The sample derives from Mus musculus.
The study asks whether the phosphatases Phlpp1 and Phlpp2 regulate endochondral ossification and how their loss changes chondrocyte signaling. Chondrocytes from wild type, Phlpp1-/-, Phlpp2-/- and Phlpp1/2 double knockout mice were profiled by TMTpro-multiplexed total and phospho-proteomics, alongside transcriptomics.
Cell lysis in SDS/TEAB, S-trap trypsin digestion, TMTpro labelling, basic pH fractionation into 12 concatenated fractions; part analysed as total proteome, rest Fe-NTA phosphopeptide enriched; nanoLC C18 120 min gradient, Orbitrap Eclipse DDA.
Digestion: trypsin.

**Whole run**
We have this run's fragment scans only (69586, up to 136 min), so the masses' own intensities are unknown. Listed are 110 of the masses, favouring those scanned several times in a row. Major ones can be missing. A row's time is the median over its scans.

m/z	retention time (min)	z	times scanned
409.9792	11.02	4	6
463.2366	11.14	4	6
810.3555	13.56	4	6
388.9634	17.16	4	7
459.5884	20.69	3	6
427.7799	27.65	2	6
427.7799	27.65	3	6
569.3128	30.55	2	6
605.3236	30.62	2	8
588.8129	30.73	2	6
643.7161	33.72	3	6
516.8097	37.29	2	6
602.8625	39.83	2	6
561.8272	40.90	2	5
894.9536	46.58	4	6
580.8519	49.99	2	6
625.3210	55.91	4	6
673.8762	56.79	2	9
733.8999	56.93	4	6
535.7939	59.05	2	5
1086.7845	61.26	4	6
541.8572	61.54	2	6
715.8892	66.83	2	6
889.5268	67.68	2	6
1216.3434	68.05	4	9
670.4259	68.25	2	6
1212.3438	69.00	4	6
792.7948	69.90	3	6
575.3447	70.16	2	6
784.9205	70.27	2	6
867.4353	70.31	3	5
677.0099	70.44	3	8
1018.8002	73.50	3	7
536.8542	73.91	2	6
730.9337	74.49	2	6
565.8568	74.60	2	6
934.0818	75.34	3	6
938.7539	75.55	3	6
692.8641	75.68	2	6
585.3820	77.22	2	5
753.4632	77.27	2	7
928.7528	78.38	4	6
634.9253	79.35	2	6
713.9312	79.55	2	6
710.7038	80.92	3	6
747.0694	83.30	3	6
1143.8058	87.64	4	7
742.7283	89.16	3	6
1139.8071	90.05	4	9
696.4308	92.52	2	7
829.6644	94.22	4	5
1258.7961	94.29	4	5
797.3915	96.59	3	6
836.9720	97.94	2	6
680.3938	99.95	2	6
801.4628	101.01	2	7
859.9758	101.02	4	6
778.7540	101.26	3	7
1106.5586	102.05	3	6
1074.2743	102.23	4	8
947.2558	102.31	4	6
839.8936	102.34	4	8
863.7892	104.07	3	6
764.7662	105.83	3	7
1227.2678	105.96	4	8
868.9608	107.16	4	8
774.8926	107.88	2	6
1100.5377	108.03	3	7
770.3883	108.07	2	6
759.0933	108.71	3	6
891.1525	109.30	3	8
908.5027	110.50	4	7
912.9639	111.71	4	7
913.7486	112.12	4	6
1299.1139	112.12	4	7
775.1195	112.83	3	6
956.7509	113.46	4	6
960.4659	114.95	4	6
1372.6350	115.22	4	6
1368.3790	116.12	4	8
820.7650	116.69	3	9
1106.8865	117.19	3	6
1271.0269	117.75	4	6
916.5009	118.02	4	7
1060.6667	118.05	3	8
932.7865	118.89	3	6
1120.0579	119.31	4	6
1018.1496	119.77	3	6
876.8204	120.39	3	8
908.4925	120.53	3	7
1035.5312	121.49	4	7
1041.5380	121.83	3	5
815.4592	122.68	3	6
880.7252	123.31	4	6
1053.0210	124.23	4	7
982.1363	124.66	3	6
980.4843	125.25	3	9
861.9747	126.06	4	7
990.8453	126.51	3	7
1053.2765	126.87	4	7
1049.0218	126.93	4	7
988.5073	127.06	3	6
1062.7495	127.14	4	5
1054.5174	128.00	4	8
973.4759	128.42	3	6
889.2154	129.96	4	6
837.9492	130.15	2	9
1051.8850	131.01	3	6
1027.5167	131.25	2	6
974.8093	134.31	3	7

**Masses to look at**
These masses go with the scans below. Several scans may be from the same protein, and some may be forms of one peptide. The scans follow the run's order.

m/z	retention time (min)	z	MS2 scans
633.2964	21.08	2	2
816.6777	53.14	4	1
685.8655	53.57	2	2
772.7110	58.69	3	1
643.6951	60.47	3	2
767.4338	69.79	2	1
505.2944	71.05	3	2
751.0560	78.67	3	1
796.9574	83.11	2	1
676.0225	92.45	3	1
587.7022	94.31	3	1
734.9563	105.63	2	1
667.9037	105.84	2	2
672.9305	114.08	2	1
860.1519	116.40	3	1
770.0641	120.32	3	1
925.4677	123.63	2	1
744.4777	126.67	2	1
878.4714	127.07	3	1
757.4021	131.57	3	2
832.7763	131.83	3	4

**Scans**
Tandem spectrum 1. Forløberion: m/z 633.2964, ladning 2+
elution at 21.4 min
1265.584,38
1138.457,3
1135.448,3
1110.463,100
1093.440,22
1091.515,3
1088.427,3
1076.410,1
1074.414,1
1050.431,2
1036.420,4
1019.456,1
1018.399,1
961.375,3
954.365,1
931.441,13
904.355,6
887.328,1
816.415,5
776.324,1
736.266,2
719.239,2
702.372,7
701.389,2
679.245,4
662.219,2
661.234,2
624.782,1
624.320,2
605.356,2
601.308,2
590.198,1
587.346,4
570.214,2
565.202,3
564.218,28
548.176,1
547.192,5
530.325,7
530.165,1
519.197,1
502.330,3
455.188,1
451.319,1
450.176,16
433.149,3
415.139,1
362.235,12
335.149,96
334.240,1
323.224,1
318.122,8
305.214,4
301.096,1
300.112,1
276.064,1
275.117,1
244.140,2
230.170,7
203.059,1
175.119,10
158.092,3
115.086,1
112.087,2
Matched peaks: 112.087 is Imm-R-NH3, 158.092 is y1-NH3, 175.119 is y1, 276.064 is int DC[+57.0215], 305.214 is cleaved tag, 318.122 is y2-NH3, 334.240 is a1, 335.149 is y2, 362.235 is b1, 433.149 is y3-NH3, 450.176 is y3, 455.188 is int PAGNN[+0.9840], 502.330 is a3, 530.325 is b3, 547.192 is y4-H2O, 548.176 is y4-NH3, 565.202 is y4, 570.214 is int PAGNN[+0.9840]D, 587.346 is b4, 624.782 is prec-NH3++, 661.234 is y5-H2O, 662.219 is y5-NH3, 679.245 is y5, 701.389 is b5, 719.239 is y6-NH3, 736.266 is y6, 816.415 is b6, 887.328 is y8-NH3, 904.355 is y8, 931.441 is b7, 1265.584 is prec
Top hit: [+304.2071]-GPAGNN[+0.9840]DC[+57.0215]R (confidence 0.70); alternatively [+304.2071]-GPAGN[+0.9840]NDC[+57.0215]R (confidence 0.30)

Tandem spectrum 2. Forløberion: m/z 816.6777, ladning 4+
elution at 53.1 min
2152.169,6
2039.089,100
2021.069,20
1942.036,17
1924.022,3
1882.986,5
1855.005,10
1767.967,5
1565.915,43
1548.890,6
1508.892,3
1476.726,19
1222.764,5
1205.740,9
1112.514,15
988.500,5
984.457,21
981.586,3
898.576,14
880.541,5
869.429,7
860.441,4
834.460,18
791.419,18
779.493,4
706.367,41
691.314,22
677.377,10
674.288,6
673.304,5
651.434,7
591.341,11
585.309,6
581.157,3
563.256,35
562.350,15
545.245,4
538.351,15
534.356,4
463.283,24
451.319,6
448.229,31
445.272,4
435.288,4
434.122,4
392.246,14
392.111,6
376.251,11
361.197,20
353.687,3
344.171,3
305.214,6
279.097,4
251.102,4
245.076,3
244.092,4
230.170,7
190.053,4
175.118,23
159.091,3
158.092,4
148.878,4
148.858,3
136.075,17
Matched peaks: 136.075 is Imm-Y, 158.092 is y1-NH3, 175.118 is y1, 244.092 is int QD, 251.102 is int DY-CO, 279.097 is int DY, 305.214 is cleaved tag, 376.251 is b1, 435.288 is a2, 445.272 is b2-H2O, 463.283 is b2, 591.341 is b3, 706.367 is b4, 869.429 is b5, 898.576 is y5, 984.457 is b6, 1112.514 is b7, 1205.740 is y8-NH3, 1222.764 is y8, 1508.892 is y11, 1548.890 is y12-NH3, 1565.915 is y12, 1767.967 is y14, 1855.005 is y15, 1924.022 is y16-H2O, 1942.036 is y16, 2021.069 is y17-H2O, 2039.089 is y17, 2152.169 is y18
Top hit: [+304.2071]-ASQDYDQLPSSSDGSQAPARPPK[+304.2071]PR (confidence 0.99)

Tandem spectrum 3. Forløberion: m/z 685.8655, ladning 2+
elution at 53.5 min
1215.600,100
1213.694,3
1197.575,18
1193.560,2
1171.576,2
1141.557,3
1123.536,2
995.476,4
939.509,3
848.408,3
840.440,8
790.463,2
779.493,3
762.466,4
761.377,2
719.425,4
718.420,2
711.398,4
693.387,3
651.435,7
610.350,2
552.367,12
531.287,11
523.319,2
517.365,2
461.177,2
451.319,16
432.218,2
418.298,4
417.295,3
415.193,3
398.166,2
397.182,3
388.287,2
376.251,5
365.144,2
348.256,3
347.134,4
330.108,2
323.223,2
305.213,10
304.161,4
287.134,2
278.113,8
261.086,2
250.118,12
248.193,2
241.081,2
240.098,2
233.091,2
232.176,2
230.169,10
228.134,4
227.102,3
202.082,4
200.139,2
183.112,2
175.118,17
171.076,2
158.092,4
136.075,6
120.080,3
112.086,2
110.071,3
Matched peaks: 112.086 is Imm-R-NH3, 120.080 is Imm-F, 158.092 is y1-NH3, 175.118 is y1, 287.134 is y2-NH3, 304.161 is y2, 305.213 is cleaved tag, 348.256 is a1, 376.251 is b1, 415.193 is y3-NH3, 432.218 is y3, 523.319 is b2, 531.287 is y4, 610.350 is b3, 693.387 is b4-H2O, 711.398 is b4, 761.377 is y6, 840.440 is b5, 848.408 is y7, 939.509 is b6, 995.476 is y8
Top hit: [+304.2071]-AFSTEVQER (confidence 0.99)

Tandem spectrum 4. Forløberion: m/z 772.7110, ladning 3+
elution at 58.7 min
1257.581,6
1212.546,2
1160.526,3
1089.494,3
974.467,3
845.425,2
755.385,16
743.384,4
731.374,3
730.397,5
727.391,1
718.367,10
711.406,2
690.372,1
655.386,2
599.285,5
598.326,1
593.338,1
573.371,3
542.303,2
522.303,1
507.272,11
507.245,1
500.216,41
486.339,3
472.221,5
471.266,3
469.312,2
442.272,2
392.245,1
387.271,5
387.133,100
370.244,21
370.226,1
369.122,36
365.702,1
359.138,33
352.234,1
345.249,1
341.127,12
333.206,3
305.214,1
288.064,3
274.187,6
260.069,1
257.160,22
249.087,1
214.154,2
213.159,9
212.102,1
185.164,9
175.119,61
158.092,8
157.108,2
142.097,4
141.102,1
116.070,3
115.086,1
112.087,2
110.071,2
Matched peaks: 110.071 is Imm-H, 112.087 is Imm-R-NH3, 157.108 is y1-H2O, 158.092 is y1-NH3, 175.119 is y1, 305.214 is cleaved tag, 365.702 is y6++, 392.245 is b1, 507.272 is b2, 522.303 is y4, 593.338 is y5, 690.372 is a4, 718.367 is b4, 730.397 is y6, 845.425 is y7, 974.467 is y8, 1089.494 is y9, 1160.526 is y10, 1257.581 is y11
Top hit: [+304.2071]-SDPNLNNPADEDHAYALR (confidence 0.99)

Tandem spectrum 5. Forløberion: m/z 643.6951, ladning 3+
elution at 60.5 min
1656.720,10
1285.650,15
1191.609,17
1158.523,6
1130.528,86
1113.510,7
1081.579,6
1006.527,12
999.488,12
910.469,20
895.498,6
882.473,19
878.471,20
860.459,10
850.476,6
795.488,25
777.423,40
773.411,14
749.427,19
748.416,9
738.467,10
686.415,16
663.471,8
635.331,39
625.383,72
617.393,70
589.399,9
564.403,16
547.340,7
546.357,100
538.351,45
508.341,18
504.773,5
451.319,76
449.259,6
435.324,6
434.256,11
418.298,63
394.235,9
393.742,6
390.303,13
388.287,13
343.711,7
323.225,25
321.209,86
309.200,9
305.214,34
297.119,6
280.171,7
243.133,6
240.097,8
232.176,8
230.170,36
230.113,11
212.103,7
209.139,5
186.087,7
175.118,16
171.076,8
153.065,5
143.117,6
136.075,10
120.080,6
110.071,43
Matched peaks: 186.087 is int QG, 212.103 is int TQ-H2O, 230.113 is int TQ, 305.214 is cleaved tag, 390.303 is a1, 418.298 is b1, 451.319 is y1, 538.351 is y2, 546.357 is b2, 589.399 is a3, 617.393 is b3, 625.383 is y3, 738.467 is y4, 749.427 is a4, 777.423 is b4, 795.488 is y5, 850.476 is a5, 860.459 is b5-H2O, 878.471 is b5, 1006.527 is b6, 1191.609 is b8
Top hit: [+304.2071]-IQAC[+57.0215]TQQGLSSK[+304.2071] (confidence 0.99)

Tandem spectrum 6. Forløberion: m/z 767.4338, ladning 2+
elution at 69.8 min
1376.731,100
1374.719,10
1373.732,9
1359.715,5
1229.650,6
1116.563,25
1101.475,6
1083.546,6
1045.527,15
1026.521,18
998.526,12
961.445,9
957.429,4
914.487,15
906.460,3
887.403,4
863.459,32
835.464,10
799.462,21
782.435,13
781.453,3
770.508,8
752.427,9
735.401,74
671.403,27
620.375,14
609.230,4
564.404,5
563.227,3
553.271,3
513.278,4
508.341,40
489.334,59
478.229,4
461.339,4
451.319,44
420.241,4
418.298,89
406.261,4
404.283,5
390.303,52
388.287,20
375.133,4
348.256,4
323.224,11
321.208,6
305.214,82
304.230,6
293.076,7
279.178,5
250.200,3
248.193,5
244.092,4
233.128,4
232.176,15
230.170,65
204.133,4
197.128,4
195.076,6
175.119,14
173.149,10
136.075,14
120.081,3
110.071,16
Matched peaks: 136.075 is Imm-Y, 244.092 is int DQ, 305.214 is cleaved tag, 375.133 is int MDQ, 390.303 is a1, 418.298 is b1, 451.319 is y1, 461.339 is a2, 489.334 is b2, 508.341 is y2, 620.375 is b3, 671.403 is y3, 735.401 is b4, 781.453 is y4-H2O, 782.435 is y4-NH3, 799.462 is y4, 835.464 is a5, 863.459 is b5, 914.487 is y5, 998.526 is a6, 1026.521 is b6, 1045.527 is y6, 1083.546 is b7, 1116.563 is y7
Top hit: [+304.2071]-IAMDQYGK[+304.2071] (confidence 0.99)

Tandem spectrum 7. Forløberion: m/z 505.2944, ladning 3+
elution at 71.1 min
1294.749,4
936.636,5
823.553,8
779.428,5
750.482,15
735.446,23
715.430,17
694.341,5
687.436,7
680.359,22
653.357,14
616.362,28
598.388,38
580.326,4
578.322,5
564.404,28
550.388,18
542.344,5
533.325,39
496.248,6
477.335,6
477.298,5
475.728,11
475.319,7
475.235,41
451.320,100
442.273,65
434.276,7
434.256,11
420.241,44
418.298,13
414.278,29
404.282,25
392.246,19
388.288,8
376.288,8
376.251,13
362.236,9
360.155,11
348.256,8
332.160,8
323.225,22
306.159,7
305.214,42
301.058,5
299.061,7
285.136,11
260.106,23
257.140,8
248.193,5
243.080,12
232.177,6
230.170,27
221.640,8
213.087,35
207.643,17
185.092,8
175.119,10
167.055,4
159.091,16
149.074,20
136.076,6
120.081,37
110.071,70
Matched peaks: 110.071 is Imm-H, 120.081 is Imm-F, 305.214 is cleaved tag, 392.246 is a1, 420.241 is b1, 451.320 is y1, 533.325 is b2, 598.388 is y2, 616.362 is b3-CH4SO, 680.359 is b3, 715.430 is b4-CH4SO, 735.446 is y3, 779.428 is b4
Top hit: [+304.2071]-DIM[+15.9949]VHFK[+304.2071] (confidence 0.99)

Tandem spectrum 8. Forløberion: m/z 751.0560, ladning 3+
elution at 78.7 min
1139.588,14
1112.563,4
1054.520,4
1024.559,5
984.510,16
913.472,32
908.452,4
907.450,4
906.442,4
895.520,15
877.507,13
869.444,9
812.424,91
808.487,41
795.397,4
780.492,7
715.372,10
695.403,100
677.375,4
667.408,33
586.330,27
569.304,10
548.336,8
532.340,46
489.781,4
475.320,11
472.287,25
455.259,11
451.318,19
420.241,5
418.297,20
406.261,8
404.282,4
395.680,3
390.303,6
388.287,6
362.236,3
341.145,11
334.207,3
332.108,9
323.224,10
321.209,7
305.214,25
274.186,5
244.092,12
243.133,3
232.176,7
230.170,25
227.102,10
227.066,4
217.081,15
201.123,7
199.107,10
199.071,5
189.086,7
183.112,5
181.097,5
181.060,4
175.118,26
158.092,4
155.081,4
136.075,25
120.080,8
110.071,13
Matched peaks: 136.075 is Imm-Y, 158.092 is y1-NH3, 175.118 is y1, 181.097 is int TP-H2O, 183.112 is int LS-H2O, 189.086 is int SE-CO, 199.071 is int SE-H2O, 199.107 is int TP, 201.123 is int LS, 217.081 is int SE, 227.102 is int PE, 244.092 is int DQ, 274.186 is y2, 305.214 is cleaved tag, 332.108 is int SED, 341.145 is int PEN, 390.303 is a1, 418.297 is b1, 455.259 is y4-NH3, 472.287 is y4, 475.320 is b2, 532.340 is b3, 569.304 is y5-NH3, 586.330 is y5, 667.408 is a4, 695.403 is b4, 715.372 is y6, 780.492 is a5, 795.397 is y7-NH3, 808.487 is b5, 812.424 is y7, 877.507 is b6-H2O, 895.520 is b6, 913.472 is y8, 984.510 is y9, 1024.559 is b7, 1112.563 is y10, 1139.588 is b8
Top hit: [+304.2071]-LGGYLSEDQATPENPTVR (confidence 0.99)

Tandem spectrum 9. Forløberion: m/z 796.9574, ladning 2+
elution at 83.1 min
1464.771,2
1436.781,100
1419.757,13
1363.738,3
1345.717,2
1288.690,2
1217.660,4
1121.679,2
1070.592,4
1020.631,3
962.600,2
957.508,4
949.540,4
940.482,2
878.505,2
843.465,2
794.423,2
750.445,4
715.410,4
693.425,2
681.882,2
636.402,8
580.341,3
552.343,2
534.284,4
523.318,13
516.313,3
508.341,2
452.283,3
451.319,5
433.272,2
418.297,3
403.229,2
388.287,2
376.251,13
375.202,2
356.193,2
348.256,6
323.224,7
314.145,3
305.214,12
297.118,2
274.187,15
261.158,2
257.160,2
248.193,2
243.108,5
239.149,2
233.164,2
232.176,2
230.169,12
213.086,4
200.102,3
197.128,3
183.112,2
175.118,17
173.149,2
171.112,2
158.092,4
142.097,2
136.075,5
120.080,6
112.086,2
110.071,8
Matched peaks: 112.086 is Imm-R-NH3, 120.080 is Imm-F, 158.092 is y1-NH3, 175.118 is y1, 257.160 is y2-NH3, 274.187 is y2, 305.214 is cleaved tag, 314.145 is int NQA, 348.256 is a1, 356.193 is int LNQ, 375.202 is int FLN, 376.251 is b1, 403.229 is y3, 516.313 is y4, 523.318 is b2, 636.402 is b3, 715.410 is y6, 750.445 is b4, 843.465 is y7, 878.505 is b5, 940.482 is y8-NH3, 949.540 is b6, 957.508 is y8, 1070.592 is y9, 1217.660 is y10
Top hit: [+304.2071]-AFLNQAQIEVR (confidence 0.99)

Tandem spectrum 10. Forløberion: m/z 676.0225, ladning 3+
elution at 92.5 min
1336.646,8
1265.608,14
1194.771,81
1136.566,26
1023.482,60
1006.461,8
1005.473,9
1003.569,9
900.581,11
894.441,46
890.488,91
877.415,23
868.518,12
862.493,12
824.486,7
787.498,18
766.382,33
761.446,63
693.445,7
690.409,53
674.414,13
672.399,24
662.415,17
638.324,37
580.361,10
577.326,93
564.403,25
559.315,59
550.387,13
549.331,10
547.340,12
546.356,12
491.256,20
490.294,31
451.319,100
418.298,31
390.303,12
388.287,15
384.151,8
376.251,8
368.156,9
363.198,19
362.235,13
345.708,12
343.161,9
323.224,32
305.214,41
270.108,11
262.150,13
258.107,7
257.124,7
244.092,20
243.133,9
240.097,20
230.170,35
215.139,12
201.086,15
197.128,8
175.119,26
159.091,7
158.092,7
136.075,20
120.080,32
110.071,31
Matched peaks: 120.080 is Imm-F, 158.092 is y1-NH3, 175.119 is y1, 201.086 is int AE, 215.139 is int EI-CO, 240.097 is int EQ-H2O, 243.133 is int EI, 257.124 is int QQ, 258.107 is int EQ, 262.150 is y2, 305.214 is cleaved tag, 362.235 is b1, 363.198 is y3, 490.294 is b2, 491.256 is y4, 549.331 is a3, 559.315 is b3-H2O, 577.326 is b3, 638.324 is y5, 662.415 is a4, 672.399 is b4-H2O, 690.409 is b4, 761.446 is b5, 766.382 is y6, 862.493 is a6, 877.415 is y7-NH3, 890.488 is b6, 894.441 is y7, 1003.569 is b7, 1005.473 is y8-H2O, 1006.461 is y8-NH3, 1023.482 is y8, 1136.566 is y9, 1265.608 is y10, 1336.646 is y11
Top hit: [+304.2071]-GQSLAEIEQQFQTSR (confidence 0.99)

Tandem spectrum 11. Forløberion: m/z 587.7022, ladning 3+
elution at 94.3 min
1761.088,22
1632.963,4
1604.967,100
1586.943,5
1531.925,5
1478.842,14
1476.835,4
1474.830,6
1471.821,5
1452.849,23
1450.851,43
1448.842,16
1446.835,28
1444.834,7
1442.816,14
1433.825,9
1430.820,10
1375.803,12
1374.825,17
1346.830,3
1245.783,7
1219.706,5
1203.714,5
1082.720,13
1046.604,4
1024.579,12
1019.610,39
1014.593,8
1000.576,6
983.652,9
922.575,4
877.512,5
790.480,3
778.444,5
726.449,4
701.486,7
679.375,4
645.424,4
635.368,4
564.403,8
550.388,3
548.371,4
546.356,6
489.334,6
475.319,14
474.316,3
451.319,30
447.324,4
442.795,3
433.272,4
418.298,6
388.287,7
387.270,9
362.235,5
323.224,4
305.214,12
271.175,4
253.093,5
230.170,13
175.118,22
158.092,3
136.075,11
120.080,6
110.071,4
Matched peaks: 120.080 is Imm-F, 136.075 is Imm-Y, 158.092 is y1-NH3, 175.118 is y1, 271.175 is y2-NH3, 305.214 is cleaved tag, 387.270 is y3, 442.795 is b2++, 679.375 is y5, 778.444 is y6, 877.512 is y7, 983.652 is b3, 1024.579 is y8, 1082.720 is b4, 1245.783 is b5, 1346.830 is a6, 1374.825 is b6, 1761.088 is prec
Top hit: [+304.2071]-K[+304.2071]FVVYEVLR (confidence 0.99)

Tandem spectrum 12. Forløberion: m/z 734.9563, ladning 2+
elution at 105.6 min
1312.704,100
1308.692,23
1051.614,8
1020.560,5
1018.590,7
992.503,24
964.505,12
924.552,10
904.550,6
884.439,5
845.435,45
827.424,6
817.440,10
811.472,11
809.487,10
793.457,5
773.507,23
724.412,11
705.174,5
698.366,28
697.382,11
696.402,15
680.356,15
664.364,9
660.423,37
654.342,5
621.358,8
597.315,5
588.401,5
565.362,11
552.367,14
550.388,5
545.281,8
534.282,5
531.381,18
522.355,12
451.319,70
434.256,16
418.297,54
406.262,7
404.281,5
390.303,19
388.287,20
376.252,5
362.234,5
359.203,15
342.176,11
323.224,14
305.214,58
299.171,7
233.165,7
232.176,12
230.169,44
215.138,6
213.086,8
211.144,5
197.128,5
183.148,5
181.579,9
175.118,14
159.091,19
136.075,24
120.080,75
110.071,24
Matched peaks: 305.214 is cleaved tag, 390.303 is a1, 418.297 is b1, 451.319 is y1, 531.381 is b2, 565.362 is y2, 660.423 is b3, 696.402 is y3, 773.507 is b4, 809.487 is y4, 904.550 is b5, 1018.590 is b6, 1051.614 is y6
Top hit: [+304.2071]-LLELMNK[+304.2071] (confidence 0.99)

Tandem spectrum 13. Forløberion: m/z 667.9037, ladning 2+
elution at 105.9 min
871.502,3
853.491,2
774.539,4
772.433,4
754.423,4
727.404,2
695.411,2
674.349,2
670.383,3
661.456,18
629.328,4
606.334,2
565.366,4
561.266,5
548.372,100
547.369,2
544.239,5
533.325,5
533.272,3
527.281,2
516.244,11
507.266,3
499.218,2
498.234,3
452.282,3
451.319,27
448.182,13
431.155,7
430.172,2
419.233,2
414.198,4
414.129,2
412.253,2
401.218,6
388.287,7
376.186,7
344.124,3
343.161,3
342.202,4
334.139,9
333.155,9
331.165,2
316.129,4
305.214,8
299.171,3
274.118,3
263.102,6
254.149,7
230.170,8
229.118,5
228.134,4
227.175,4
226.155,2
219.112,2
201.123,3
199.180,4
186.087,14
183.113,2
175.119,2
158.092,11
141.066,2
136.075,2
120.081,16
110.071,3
Matched peaks: 120.081 is Imm-F, 158.092 is a2, 186.087 is b2, 199.180 is int LL-CO, 201.123 is int DL-CO, 219.112 is int AF, 227.175 is int LL, 229.118 is int DL, 263.102 is int FD, 305.214 is cleaved tag, 316.129 is b3-NH3, 333.155 is b3, 334.139 is int AFD, 342.202 is int DLL, 376.186 is int FDL, 430.172 is b4-H2O, 431.155 is b4-NH3, 448.182 is b4, 451.319 is y1, 533.272 is a5, 544.239 is b5-NH3, 548.372 is y2, 561.266 is b5, 661.456 is y3, 674.349 is b6, 774.539 is y4
Top hit: NAFDLLLPK[+304.2071] (confidence 0.99)

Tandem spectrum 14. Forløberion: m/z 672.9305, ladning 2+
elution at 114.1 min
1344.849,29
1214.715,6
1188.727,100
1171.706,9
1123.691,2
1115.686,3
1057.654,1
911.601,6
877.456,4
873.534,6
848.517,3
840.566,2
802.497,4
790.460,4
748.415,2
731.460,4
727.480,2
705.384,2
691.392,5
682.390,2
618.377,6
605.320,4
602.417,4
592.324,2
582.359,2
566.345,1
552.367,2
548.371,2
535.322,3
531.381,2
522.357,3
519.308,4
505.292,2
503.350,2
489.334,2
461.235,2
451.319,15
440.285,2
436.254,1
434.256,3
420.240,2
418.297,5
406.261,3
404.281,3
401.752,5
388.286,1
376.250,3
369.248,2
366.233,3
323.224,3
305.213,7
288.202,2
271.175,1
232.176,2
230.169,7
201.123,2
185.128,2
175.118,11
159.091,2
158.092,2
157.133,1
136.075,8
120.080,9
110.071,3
Matched peaks: 158.092 is y1-NH3, 175.118 is y1, 271.175 is y2-NH3, 288.202 is y2, 305.213 is cleaved tag, 406.261 is a1, 434.256 is b1, 505.292 is b2, 618.377 is b3, 727.480 is y7, 731.460 is b4, 802.497 is b5, 840.566 is y8, 873.534 is b6, 911.601 is y9, 1057.654 is b8, 1344.849 is prec
Top hit: [+304.2071]-EALLAALALR (confidence 0.99)

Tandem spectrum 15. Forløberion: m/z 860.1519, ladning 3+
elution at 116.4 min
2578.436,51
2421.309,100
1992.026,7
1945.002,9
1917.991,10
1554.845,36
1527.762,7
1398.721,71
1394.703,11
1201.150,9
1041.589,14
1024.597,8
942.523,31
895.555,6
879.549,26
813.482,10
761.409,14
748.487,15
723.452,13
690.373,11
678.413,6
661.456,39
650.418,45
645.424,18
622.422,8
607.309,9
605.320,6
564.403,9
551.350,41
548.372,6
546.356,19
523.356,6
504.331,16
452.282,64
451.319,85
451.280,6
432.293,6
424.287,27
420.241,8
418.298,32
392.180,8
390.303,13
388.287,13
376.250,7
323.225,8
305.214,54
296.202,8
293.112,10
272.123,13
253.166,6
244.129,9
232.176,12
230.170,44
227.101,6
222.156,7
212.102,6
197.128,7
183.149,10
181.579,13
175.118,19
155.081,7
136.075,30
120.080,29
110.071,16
Matched peaks: 120.080 is Imm-F, 136.075 is Imm-Y, 293.112 is int YE, 305.214 is cleaved tag, 392.180 is int VYE, 424.287 is a1, 451.319 is y1, 452.282 is b1, 523.356 is a2, 551.350 is b2, 564.403 is y2, 622.422 is a3, 650.418 is b3, 661.456 is y3, 748.487 is y4, 813.482 is b4, 895.555 is y5, 942.523 is b5, 1024.597 is y6, 1041.589 is b6, 1554.845 is b10, 1917.991 is b13, 2578.436 is prec
Top hit: [+304.2071]-FVVYEVLREDEFSPLK[+304.2071] (confidence 0.99)

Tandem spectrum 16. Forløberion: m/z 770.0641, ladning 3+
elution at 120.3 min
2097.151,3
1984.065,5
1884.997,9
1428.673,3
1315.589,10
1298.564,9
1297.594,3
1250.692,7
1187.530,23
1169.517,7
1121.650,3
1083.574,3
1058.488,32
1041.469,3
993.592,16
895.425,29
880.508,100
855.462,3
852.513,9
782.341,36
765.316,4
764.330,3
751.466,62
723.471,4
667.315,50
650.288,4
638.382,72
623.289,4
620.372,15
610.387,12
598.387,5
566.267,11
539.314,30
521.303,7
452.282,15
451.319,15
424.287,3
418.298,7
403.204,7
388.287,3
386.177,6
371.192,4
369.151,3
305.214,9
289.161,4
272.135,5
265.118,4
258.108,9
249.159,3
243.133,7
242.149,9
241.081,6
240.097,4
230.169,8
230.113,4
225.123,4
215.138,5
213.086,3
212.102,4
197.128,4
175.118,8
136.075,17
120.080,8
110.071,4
Matched peaks: 120.080 is Imm-F, 136.075 is Imm-Y, 175.118 is y1, 215.138 is int LE-CO, 225.123 is int LE-H2O, 230.113 is int QE-CO, 240.097 is int QE-H2O, 242.149 is int LQ, 243.133 is int LE, 258.108 is int QE, 265.118 is int TY, 272.135 is y2-NH3, 289.161 is y2, 305.214 is cleaved tag, 371.192 is int ELQ, 386.177 is y3-NH3, 403.204 is y3, 424.287 is a1, 452.282 is b1, 521.303 is b2-H2O, 539.314 is b2, 566.267 is y4, 610.387 is a3, 620.372 is b3-H2O, 638.382 is b3, 650.288 is y5-NH3, 667.315 is y5, 723.471 is a4, 751.466 is b4, 764.330 is y6-H2O, 765.316 is y6-NH3, 782.341 is y6, 852.513 is a5, 880.508 is b5, 895.425 is y7, 993.592 is b6, 1041.469 is y8-NH3, 1058.488 is y8, 1121.650 is b7, 1169.517 is y9-H2O, 1187.530 is y9, 1250.692 is b8, 1298.564 is y10-NH3, 1315.589 is y10, 1428.673 is y11
Top hit: [+304.2071]-FSVLELQEYLDTYNNR (confidence 0.99)

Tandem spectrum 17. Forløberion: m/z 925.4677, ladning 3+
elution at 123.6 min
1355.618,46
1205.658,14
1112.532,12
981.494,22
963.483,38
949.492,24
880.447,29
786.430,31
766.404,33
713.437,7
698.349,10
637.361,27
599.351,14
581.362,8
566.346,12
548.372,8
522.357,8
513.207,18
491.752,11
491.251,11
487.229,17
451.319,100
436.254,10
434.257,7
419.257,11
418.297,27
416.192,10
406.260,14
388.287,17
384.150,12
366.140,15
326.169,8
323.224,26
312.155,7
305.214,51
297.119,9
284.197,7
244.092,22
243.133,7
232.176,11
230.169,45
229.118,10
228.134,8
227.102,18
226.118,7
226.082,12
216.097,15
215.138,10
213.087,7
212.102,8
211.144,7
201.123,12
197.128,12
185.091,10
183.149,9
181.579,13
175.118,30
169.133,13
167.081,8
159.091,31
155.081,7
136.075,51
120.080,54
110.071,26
Matched peaks: 120.080 is Imm-F, 136.075 is Imm-Y, 159.091 is Imm-W, 215.138 is int EL-CO, 216.097 is int NT, 226.082 is int EN-H2O, 243.133 is int EL, 244.092 is int EN, 284.197 is int LLG, 305.214 is cleaved tag, 419.257 is b1, 451.319 is y1, 566.346 is y2, 637.361 is b3, 766.404 is b4, 786.430 is y4, 880.447 is b5, 949.492 is y5, 963.483 is b6-H2O, 981.494 is b6, 1112.532 is b7, 1355.618 is b9
Top hit: [+304.2071]-NFAENTMNELLGWYGYDK[+304.2071] via the M+1 peak (confidence 0.99)

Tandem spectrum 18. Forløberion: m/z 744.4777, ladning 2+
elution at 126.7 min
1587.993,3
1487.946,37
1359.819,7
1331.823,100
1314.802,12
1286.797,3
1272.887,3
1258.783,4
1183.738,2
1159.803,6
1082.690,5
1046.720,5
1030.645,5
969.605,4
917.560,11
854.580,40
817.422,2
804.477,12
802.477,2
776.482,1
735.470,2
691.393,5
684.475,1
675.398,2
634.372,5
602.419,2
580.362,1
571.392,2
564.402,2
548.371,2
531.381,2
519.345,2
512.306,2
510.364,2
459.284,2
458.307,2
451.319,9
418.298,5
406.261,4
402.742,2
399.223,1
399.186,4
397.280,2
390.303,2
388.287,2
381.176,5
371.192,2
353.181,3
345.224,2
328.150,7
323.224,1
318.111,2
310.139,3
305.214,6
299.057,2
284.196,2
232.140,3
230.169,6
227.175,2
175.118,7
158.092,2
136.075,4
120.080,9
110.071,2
Matched peaks: 158.092 is y1-NH3, 175.118 is y1, 232.140 is y2, 284.196 is int GIL, 305.214 is cleaved tag, 345.224 is y3, 397.280 is int GILL, 399.223 is int IDGI, 406.261 is b1, 458.307 is y4, 519.345 is b2, 571.392 is y5, 634.372 is b3, 684.475 is y6, 691.393 is b4, 735.470 is prec-H2O++, 776.482 is a5, 804.477 is b5, 854.580 is y8, 917.560 is b6, 969.605 is y9, 1030.645 is b7, 1082.690 is y10, 1487.946 is prec
Top hit: [+304.2071]-TIDGILLLIGR (confidence 0.99)

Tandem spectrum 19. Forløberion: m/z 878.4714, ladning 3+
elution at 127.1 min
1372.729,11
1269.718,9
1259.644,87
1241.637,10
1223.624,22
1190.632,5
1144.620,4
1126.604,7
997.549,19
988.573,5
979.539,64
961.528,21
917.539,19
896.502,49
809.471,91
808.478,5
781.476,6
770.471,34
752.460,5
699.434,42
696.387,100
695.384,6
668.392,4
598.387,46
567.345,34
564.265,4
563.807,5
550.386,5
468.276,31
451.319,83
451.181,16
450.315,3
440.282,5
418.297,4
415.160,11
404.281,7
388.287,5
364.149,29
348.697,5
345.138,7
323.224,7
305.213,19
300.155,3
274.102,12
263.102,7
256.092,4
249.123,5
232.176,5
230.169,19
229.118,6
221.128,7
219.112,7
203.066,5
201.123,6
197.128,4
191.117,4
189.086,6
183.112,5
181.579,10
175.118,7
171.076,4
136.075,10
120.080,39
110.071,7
Matched peaks: 120.080 is Imm-F, 136.075 is Imm-Y, 171.076 is int ST-H2O, 183.112 is int LS-H2O, 189.086 is int ST, 191.117 is int AF-CO, 201.123 is int LS, 203.066 is int SD, 219.112 is int AF, 221.128 is int TF-CO, 229.118 is int VE, 249.123 is int TF, 256.092 is int ASD-H2O, 263.102 is int FD, 274.102 is int ASD, 300.155 is int DIA, 305.213 is cleaved tag, 345.138 is int ASDA, 364.149 is int TFD, 440.282 is a1, 451.181 is int STFD, 451.319 is y1, 468.276 is b1, 567.345 is b2, 598.387 is y2, 668.392 is a3, 696.387 is b3, 699.434 is y3, 752.460 is y4-H2O, 770.471 is y4, 781.476 is a4, 809.471 is b4, 896.502 is b5, 917.539 is y5, 979.539 is b6-H2O, 988.573 is y6, 997.549 is b6, 1126.604 is b7-H2O, 1144.620 is b7, 1190.632 is y8, 1241.637 is b8-H2O, 1259.644 is b8, 1372.729 is b9
Top hit: [+304.2071]-YVELSTFDIASDAFATFK[+304.2071] (confidence 0.99)

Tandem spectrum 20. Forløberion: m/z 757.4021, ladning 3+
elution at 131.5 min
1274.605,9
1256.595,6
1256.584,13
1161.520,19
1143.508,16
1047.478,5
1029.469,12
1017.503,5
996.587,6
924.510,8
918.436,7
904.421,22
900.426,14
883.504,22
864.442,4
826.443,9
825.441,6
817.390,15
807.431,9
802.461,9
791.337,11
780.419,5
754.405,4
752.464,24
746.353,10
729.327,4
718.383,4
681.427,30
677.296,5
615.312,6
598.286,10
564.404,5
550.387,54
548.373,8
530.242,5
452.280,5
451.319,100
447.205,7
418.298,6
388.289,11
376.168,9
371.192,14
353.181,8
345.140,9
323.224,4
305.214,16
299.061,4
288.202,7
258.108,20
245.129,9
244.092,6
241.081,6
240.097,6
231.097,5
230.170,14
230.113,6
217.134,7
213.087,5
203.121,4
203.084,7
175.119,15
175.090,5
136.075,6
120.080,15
Matched peaks: 120.080 is Imm-F, 175.090 is int MA-CO, 203.084 is int MA, 213.087 is int TE-H2O, 217.134 is int PF-CO, 230.113 is a2, 231.097 is int TE, 240.097 is b2-H2O, 241.081 is b2-NH3, 244.092 is int EN, 245.129 is int PF, 258.108 is b2, 305.214 is cleaved tag, 345.140 is int TEN, 353.181 is b3-H2O, 371.192 is b3, 376.168 is int PFM, 447.205 is int PFMA, 451.319 is y1, 550.387 is y2, 598.286 is b5-NH3, 615.312 is b5, 677.296 is int PFMATE, 681.427 is y3, 729.327 is b6-NH3, 746.353 is b6, 752.464 is y4, 754.405 is y11-NH3++, 817.390 is b7, 883.504 is y5, 900.426 is b8-H2O, 918.436 is b8, 996.587 is y6, 1029.469 is b9-H2O, 1047.478 is b9, 1143.508 is b10-H2O, 1161.520 is b10, 1256.595 is b11-H2O, 1274.605 is b11
Top hit: QELPFMATENIIMAMVK[+304.2071] (confidence 0.99)

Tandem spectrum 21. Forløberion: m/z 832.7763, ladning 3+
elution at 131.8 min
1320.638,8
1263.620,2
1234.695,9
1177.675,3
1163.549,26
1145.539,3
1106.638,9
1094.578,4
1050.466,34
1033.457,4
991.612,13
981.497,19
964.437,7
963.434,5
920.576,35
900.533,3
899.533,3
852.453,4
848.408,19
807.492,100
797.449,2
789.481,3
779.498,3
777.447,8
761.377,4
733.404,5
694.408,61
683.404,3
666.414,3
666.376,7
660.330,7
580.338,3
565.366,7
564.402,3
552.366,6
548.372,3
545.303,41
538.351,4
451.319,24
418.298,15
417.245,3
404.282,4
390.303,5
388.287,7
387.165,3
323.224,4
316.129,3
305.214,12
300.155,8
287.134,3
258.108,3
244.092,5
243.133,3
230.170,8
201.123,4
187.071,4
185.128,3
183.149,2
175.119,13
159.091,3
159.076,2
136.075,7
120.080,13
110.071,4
Matched peaks: 120.080 is Imm-F, 159.076 is int AD-CO, 175.119 is y1, 185.128 is int LA, 187.071 is int AD, 201.123 is int IS, 243.133 is int EL, 244.092 is int DAG, 258.108 is int ADA, 287.134 is y2-NH3, 300.155 is int LAD, 305.214 is cleaved tag, 390.303 is a1, 417.245 is y3, 418.298 is b1, 545.303 is y5, 565.366 is b2, 660.330 is y6, 666.414 is a3, 694.408 is b3, 761.377 is y7, 779.498 is a4, 789.481 is b4-H2O, 807.492 is b4, 848.408 is y8, 920.576 is b5, 963.434 is y9, 991.612 is b6, 1050.466 is y10, 1106.638 is b7, 1145.539 is y11-H2O, 1163.549 is y11, 1177.675 is b8, 1234.695 is b9
Top hit: [+304.2071]-IFELLADAGVISDSTN[+0.9840]GALER (confidence 0.99)

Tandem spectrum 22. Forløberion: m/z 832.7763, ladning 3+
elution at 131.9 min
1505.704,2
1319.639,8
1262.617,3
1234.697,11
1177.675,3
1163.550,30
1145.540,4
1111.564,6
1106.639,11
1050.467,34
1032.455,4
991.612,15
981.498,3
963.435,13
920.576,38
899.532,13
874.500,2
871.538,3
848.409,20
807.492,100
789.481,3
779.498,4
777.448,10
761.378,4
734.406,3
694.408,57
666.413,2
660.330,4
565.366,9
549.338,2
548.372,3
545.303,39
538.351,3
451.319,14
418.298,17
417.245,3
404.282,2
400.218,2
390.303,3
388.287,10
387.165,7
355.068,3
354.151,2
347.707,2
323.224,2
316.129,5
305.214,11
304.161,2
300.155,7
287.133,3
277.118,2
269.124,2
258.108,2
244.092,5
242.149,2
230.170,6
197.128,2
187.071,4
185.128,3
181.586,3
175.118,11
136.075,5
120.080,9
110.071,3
The same precursor as scan 21 and at about the same time. Recurring here: that scan's y3, y5, y6, y7, y8, y9, y10 and y11.
Matched peaks: 120.080 is Imm-F, 175.118 is y1, 185.128 is int LA, 187.071 is int AD, 242.149 is int GAL, 244.092 is int DAG, 258.108 is int ADA, 277.118 is int FE, 287.133 is y2-NH3, 300.155 is int LAD, 304.161 is y2, 305.214 is cleaved tag, 390.303 is a1, 400.218 is y3-NH3, 417.245 is y3, 418.298 is b1, 545.303 is y5, 565.366 is b2, 660.330 is y6, 666.413 is a3, 694.408 is b3, 761.378 is y7, 779.498 is a4, 789.481 is b4-H2O, 807.492 is b4, 848.409 is y8, 920.576 is b5, 963.435 is y9, 991.612 is b6, 1032.455 is y10-H2O, 1050.467 is y10, 1106.639 is b7, 1145.540 is y11-H2O, 1163.550 is y11, 1177.675 is b8, 1234.697 is b9, 1262.617 is y12, 1319.639 is y13, 1505.704 is y15
Top hit: [+304.2071]-IFELLADAGVISDSTN[+0.9840]GALER (confidence 0.99)

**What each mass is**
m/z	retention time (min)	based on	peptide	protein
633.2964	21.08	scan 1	[+304.2071]-GPAGNN[+0.9840]DC[+57.0215]R (site uncertain)	Srsf1
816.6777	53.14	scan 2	[+304.2071]-ASQDYDQLPSSSDGSQAPARPPK[+304.2071]PR	Cblb
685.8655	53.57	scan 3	[+304.2071]-AFSTEVQER	Arhgef40
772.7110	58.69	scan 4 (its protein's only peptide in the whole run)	[+304.2071]-SDPNLNNPADEDHAYALR	Sobp (rests on one peptide)
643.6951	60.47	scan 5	[+304.2071]-IQAC[+57.0215]TQQGLSSK[+304.2071]	Fry
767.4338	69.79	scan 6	[+304.2071]-IAMDQYGK[+304.2071]	Dnajc13
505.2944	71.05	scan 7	[+304.2071]-DIM[+15.9949]VHFK[+304.2071]	Cul4a
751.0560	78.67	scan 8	[+304.2071]-LGGYLSEDQATPENPTVR	Dnajc13
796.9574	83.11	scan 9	[+304.2071]-AFLNQAQIEVR	Dyrk1a
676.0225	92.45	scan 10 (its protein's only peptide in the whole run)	[+304.2071]-GQSLAEIEQQFQTSR	Slc2a10 (rests on one peptide)
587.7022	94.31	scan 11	[+304.2071]-K[+304.2071]FVVYEVLR	Uap1
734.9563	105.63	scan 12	[+304.2071]-LLELMNK[+304.2071]	Dyrk1a
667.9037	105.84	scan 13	NAFDLLLPK[+304.2071]	Adsl
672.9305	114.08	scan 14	[+304.2071]-EALLAALALR	Arhgef40
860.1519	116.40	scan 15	[+304.2071]-FVVYEVLREDEFSPLK[+304.2071]	Uap1
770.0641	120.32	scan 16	[+304.2071]-FSVLELQEYLDTYNNR	Fry
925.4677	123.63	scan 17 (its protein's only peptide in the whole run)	[+304.2071]-NFAENTMNELLGWYGYDK[+304.2071] via the M+1 peak	Sobp (rests on one peptide)
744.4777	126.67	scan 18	[+304.2071]-TIDGILLLIGR	Cul4a
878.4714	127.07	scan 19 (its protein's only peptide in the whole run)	[+304.2071]-YVELSTFDIASDAFATFK[+304.2071]	Cab39l (rests on one peptide)
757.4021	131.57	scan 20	QELPFMATENIIMAMVK[+304.2071]	Adsl
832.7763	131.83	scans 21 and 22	[+304.2071]-IFELLADAGVISDSTN[+0.9840]GALER	Fry

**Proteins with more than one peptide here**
- Scans 3 and 14: 2 peptides of Rho guanine nucleotide exchange factor 40 (Arhgef40, Q3UPH7). These scans cover residues 824-832 and 898-907 of its 1517 residues.
- Scans 4 and 17: 2 peptides of Sine oculis-binding protein homolog (Sobp, Q0P5V2). These scans cover residues 33-50 and 793-810 of its 864 residues.
- Scans 5, 16, 21 and 22: 3 peptides of Protein furry homolog (Fry, E9Q8I9). These scans cover residues 1036-1056, 2014-2025 and 2781-2796 of its 3020 residues.
- Scans 6 and 8: 2 peptides of DnaJ heat shock protein family (Hsp40) member C13 (Dnajc13, D4AFX7). These scans cover residues 686-693 and 1594-1611 of its 2248 residues.
- Scans 7 and 18: 2 peptides of Cullin-4A (Cul4a, Q3TCH7). These scans cover residues 192-202 and 503-509 of its 759 residues.
- Scans 9 and 12: 2 peptides of Dual specificity tyrosine-phosphorylation-regulated kinase 1A (Dyrk1a, Q61214). These scans cover residues 195-212 of its 763 residues.
- Scans 11 and 15: 2 peptides of UDP-N-acetylhexosamine pyrophosphorylase (Uap1, Q91YN5). These scans cover residues 391-407 of its 522 residues.
- Scans 13 and 20: 2 peptides of Adenylosuccinate lyase (Adsl, P54822). These scans cover residues 126-134 and 375-391 of its 484 residues.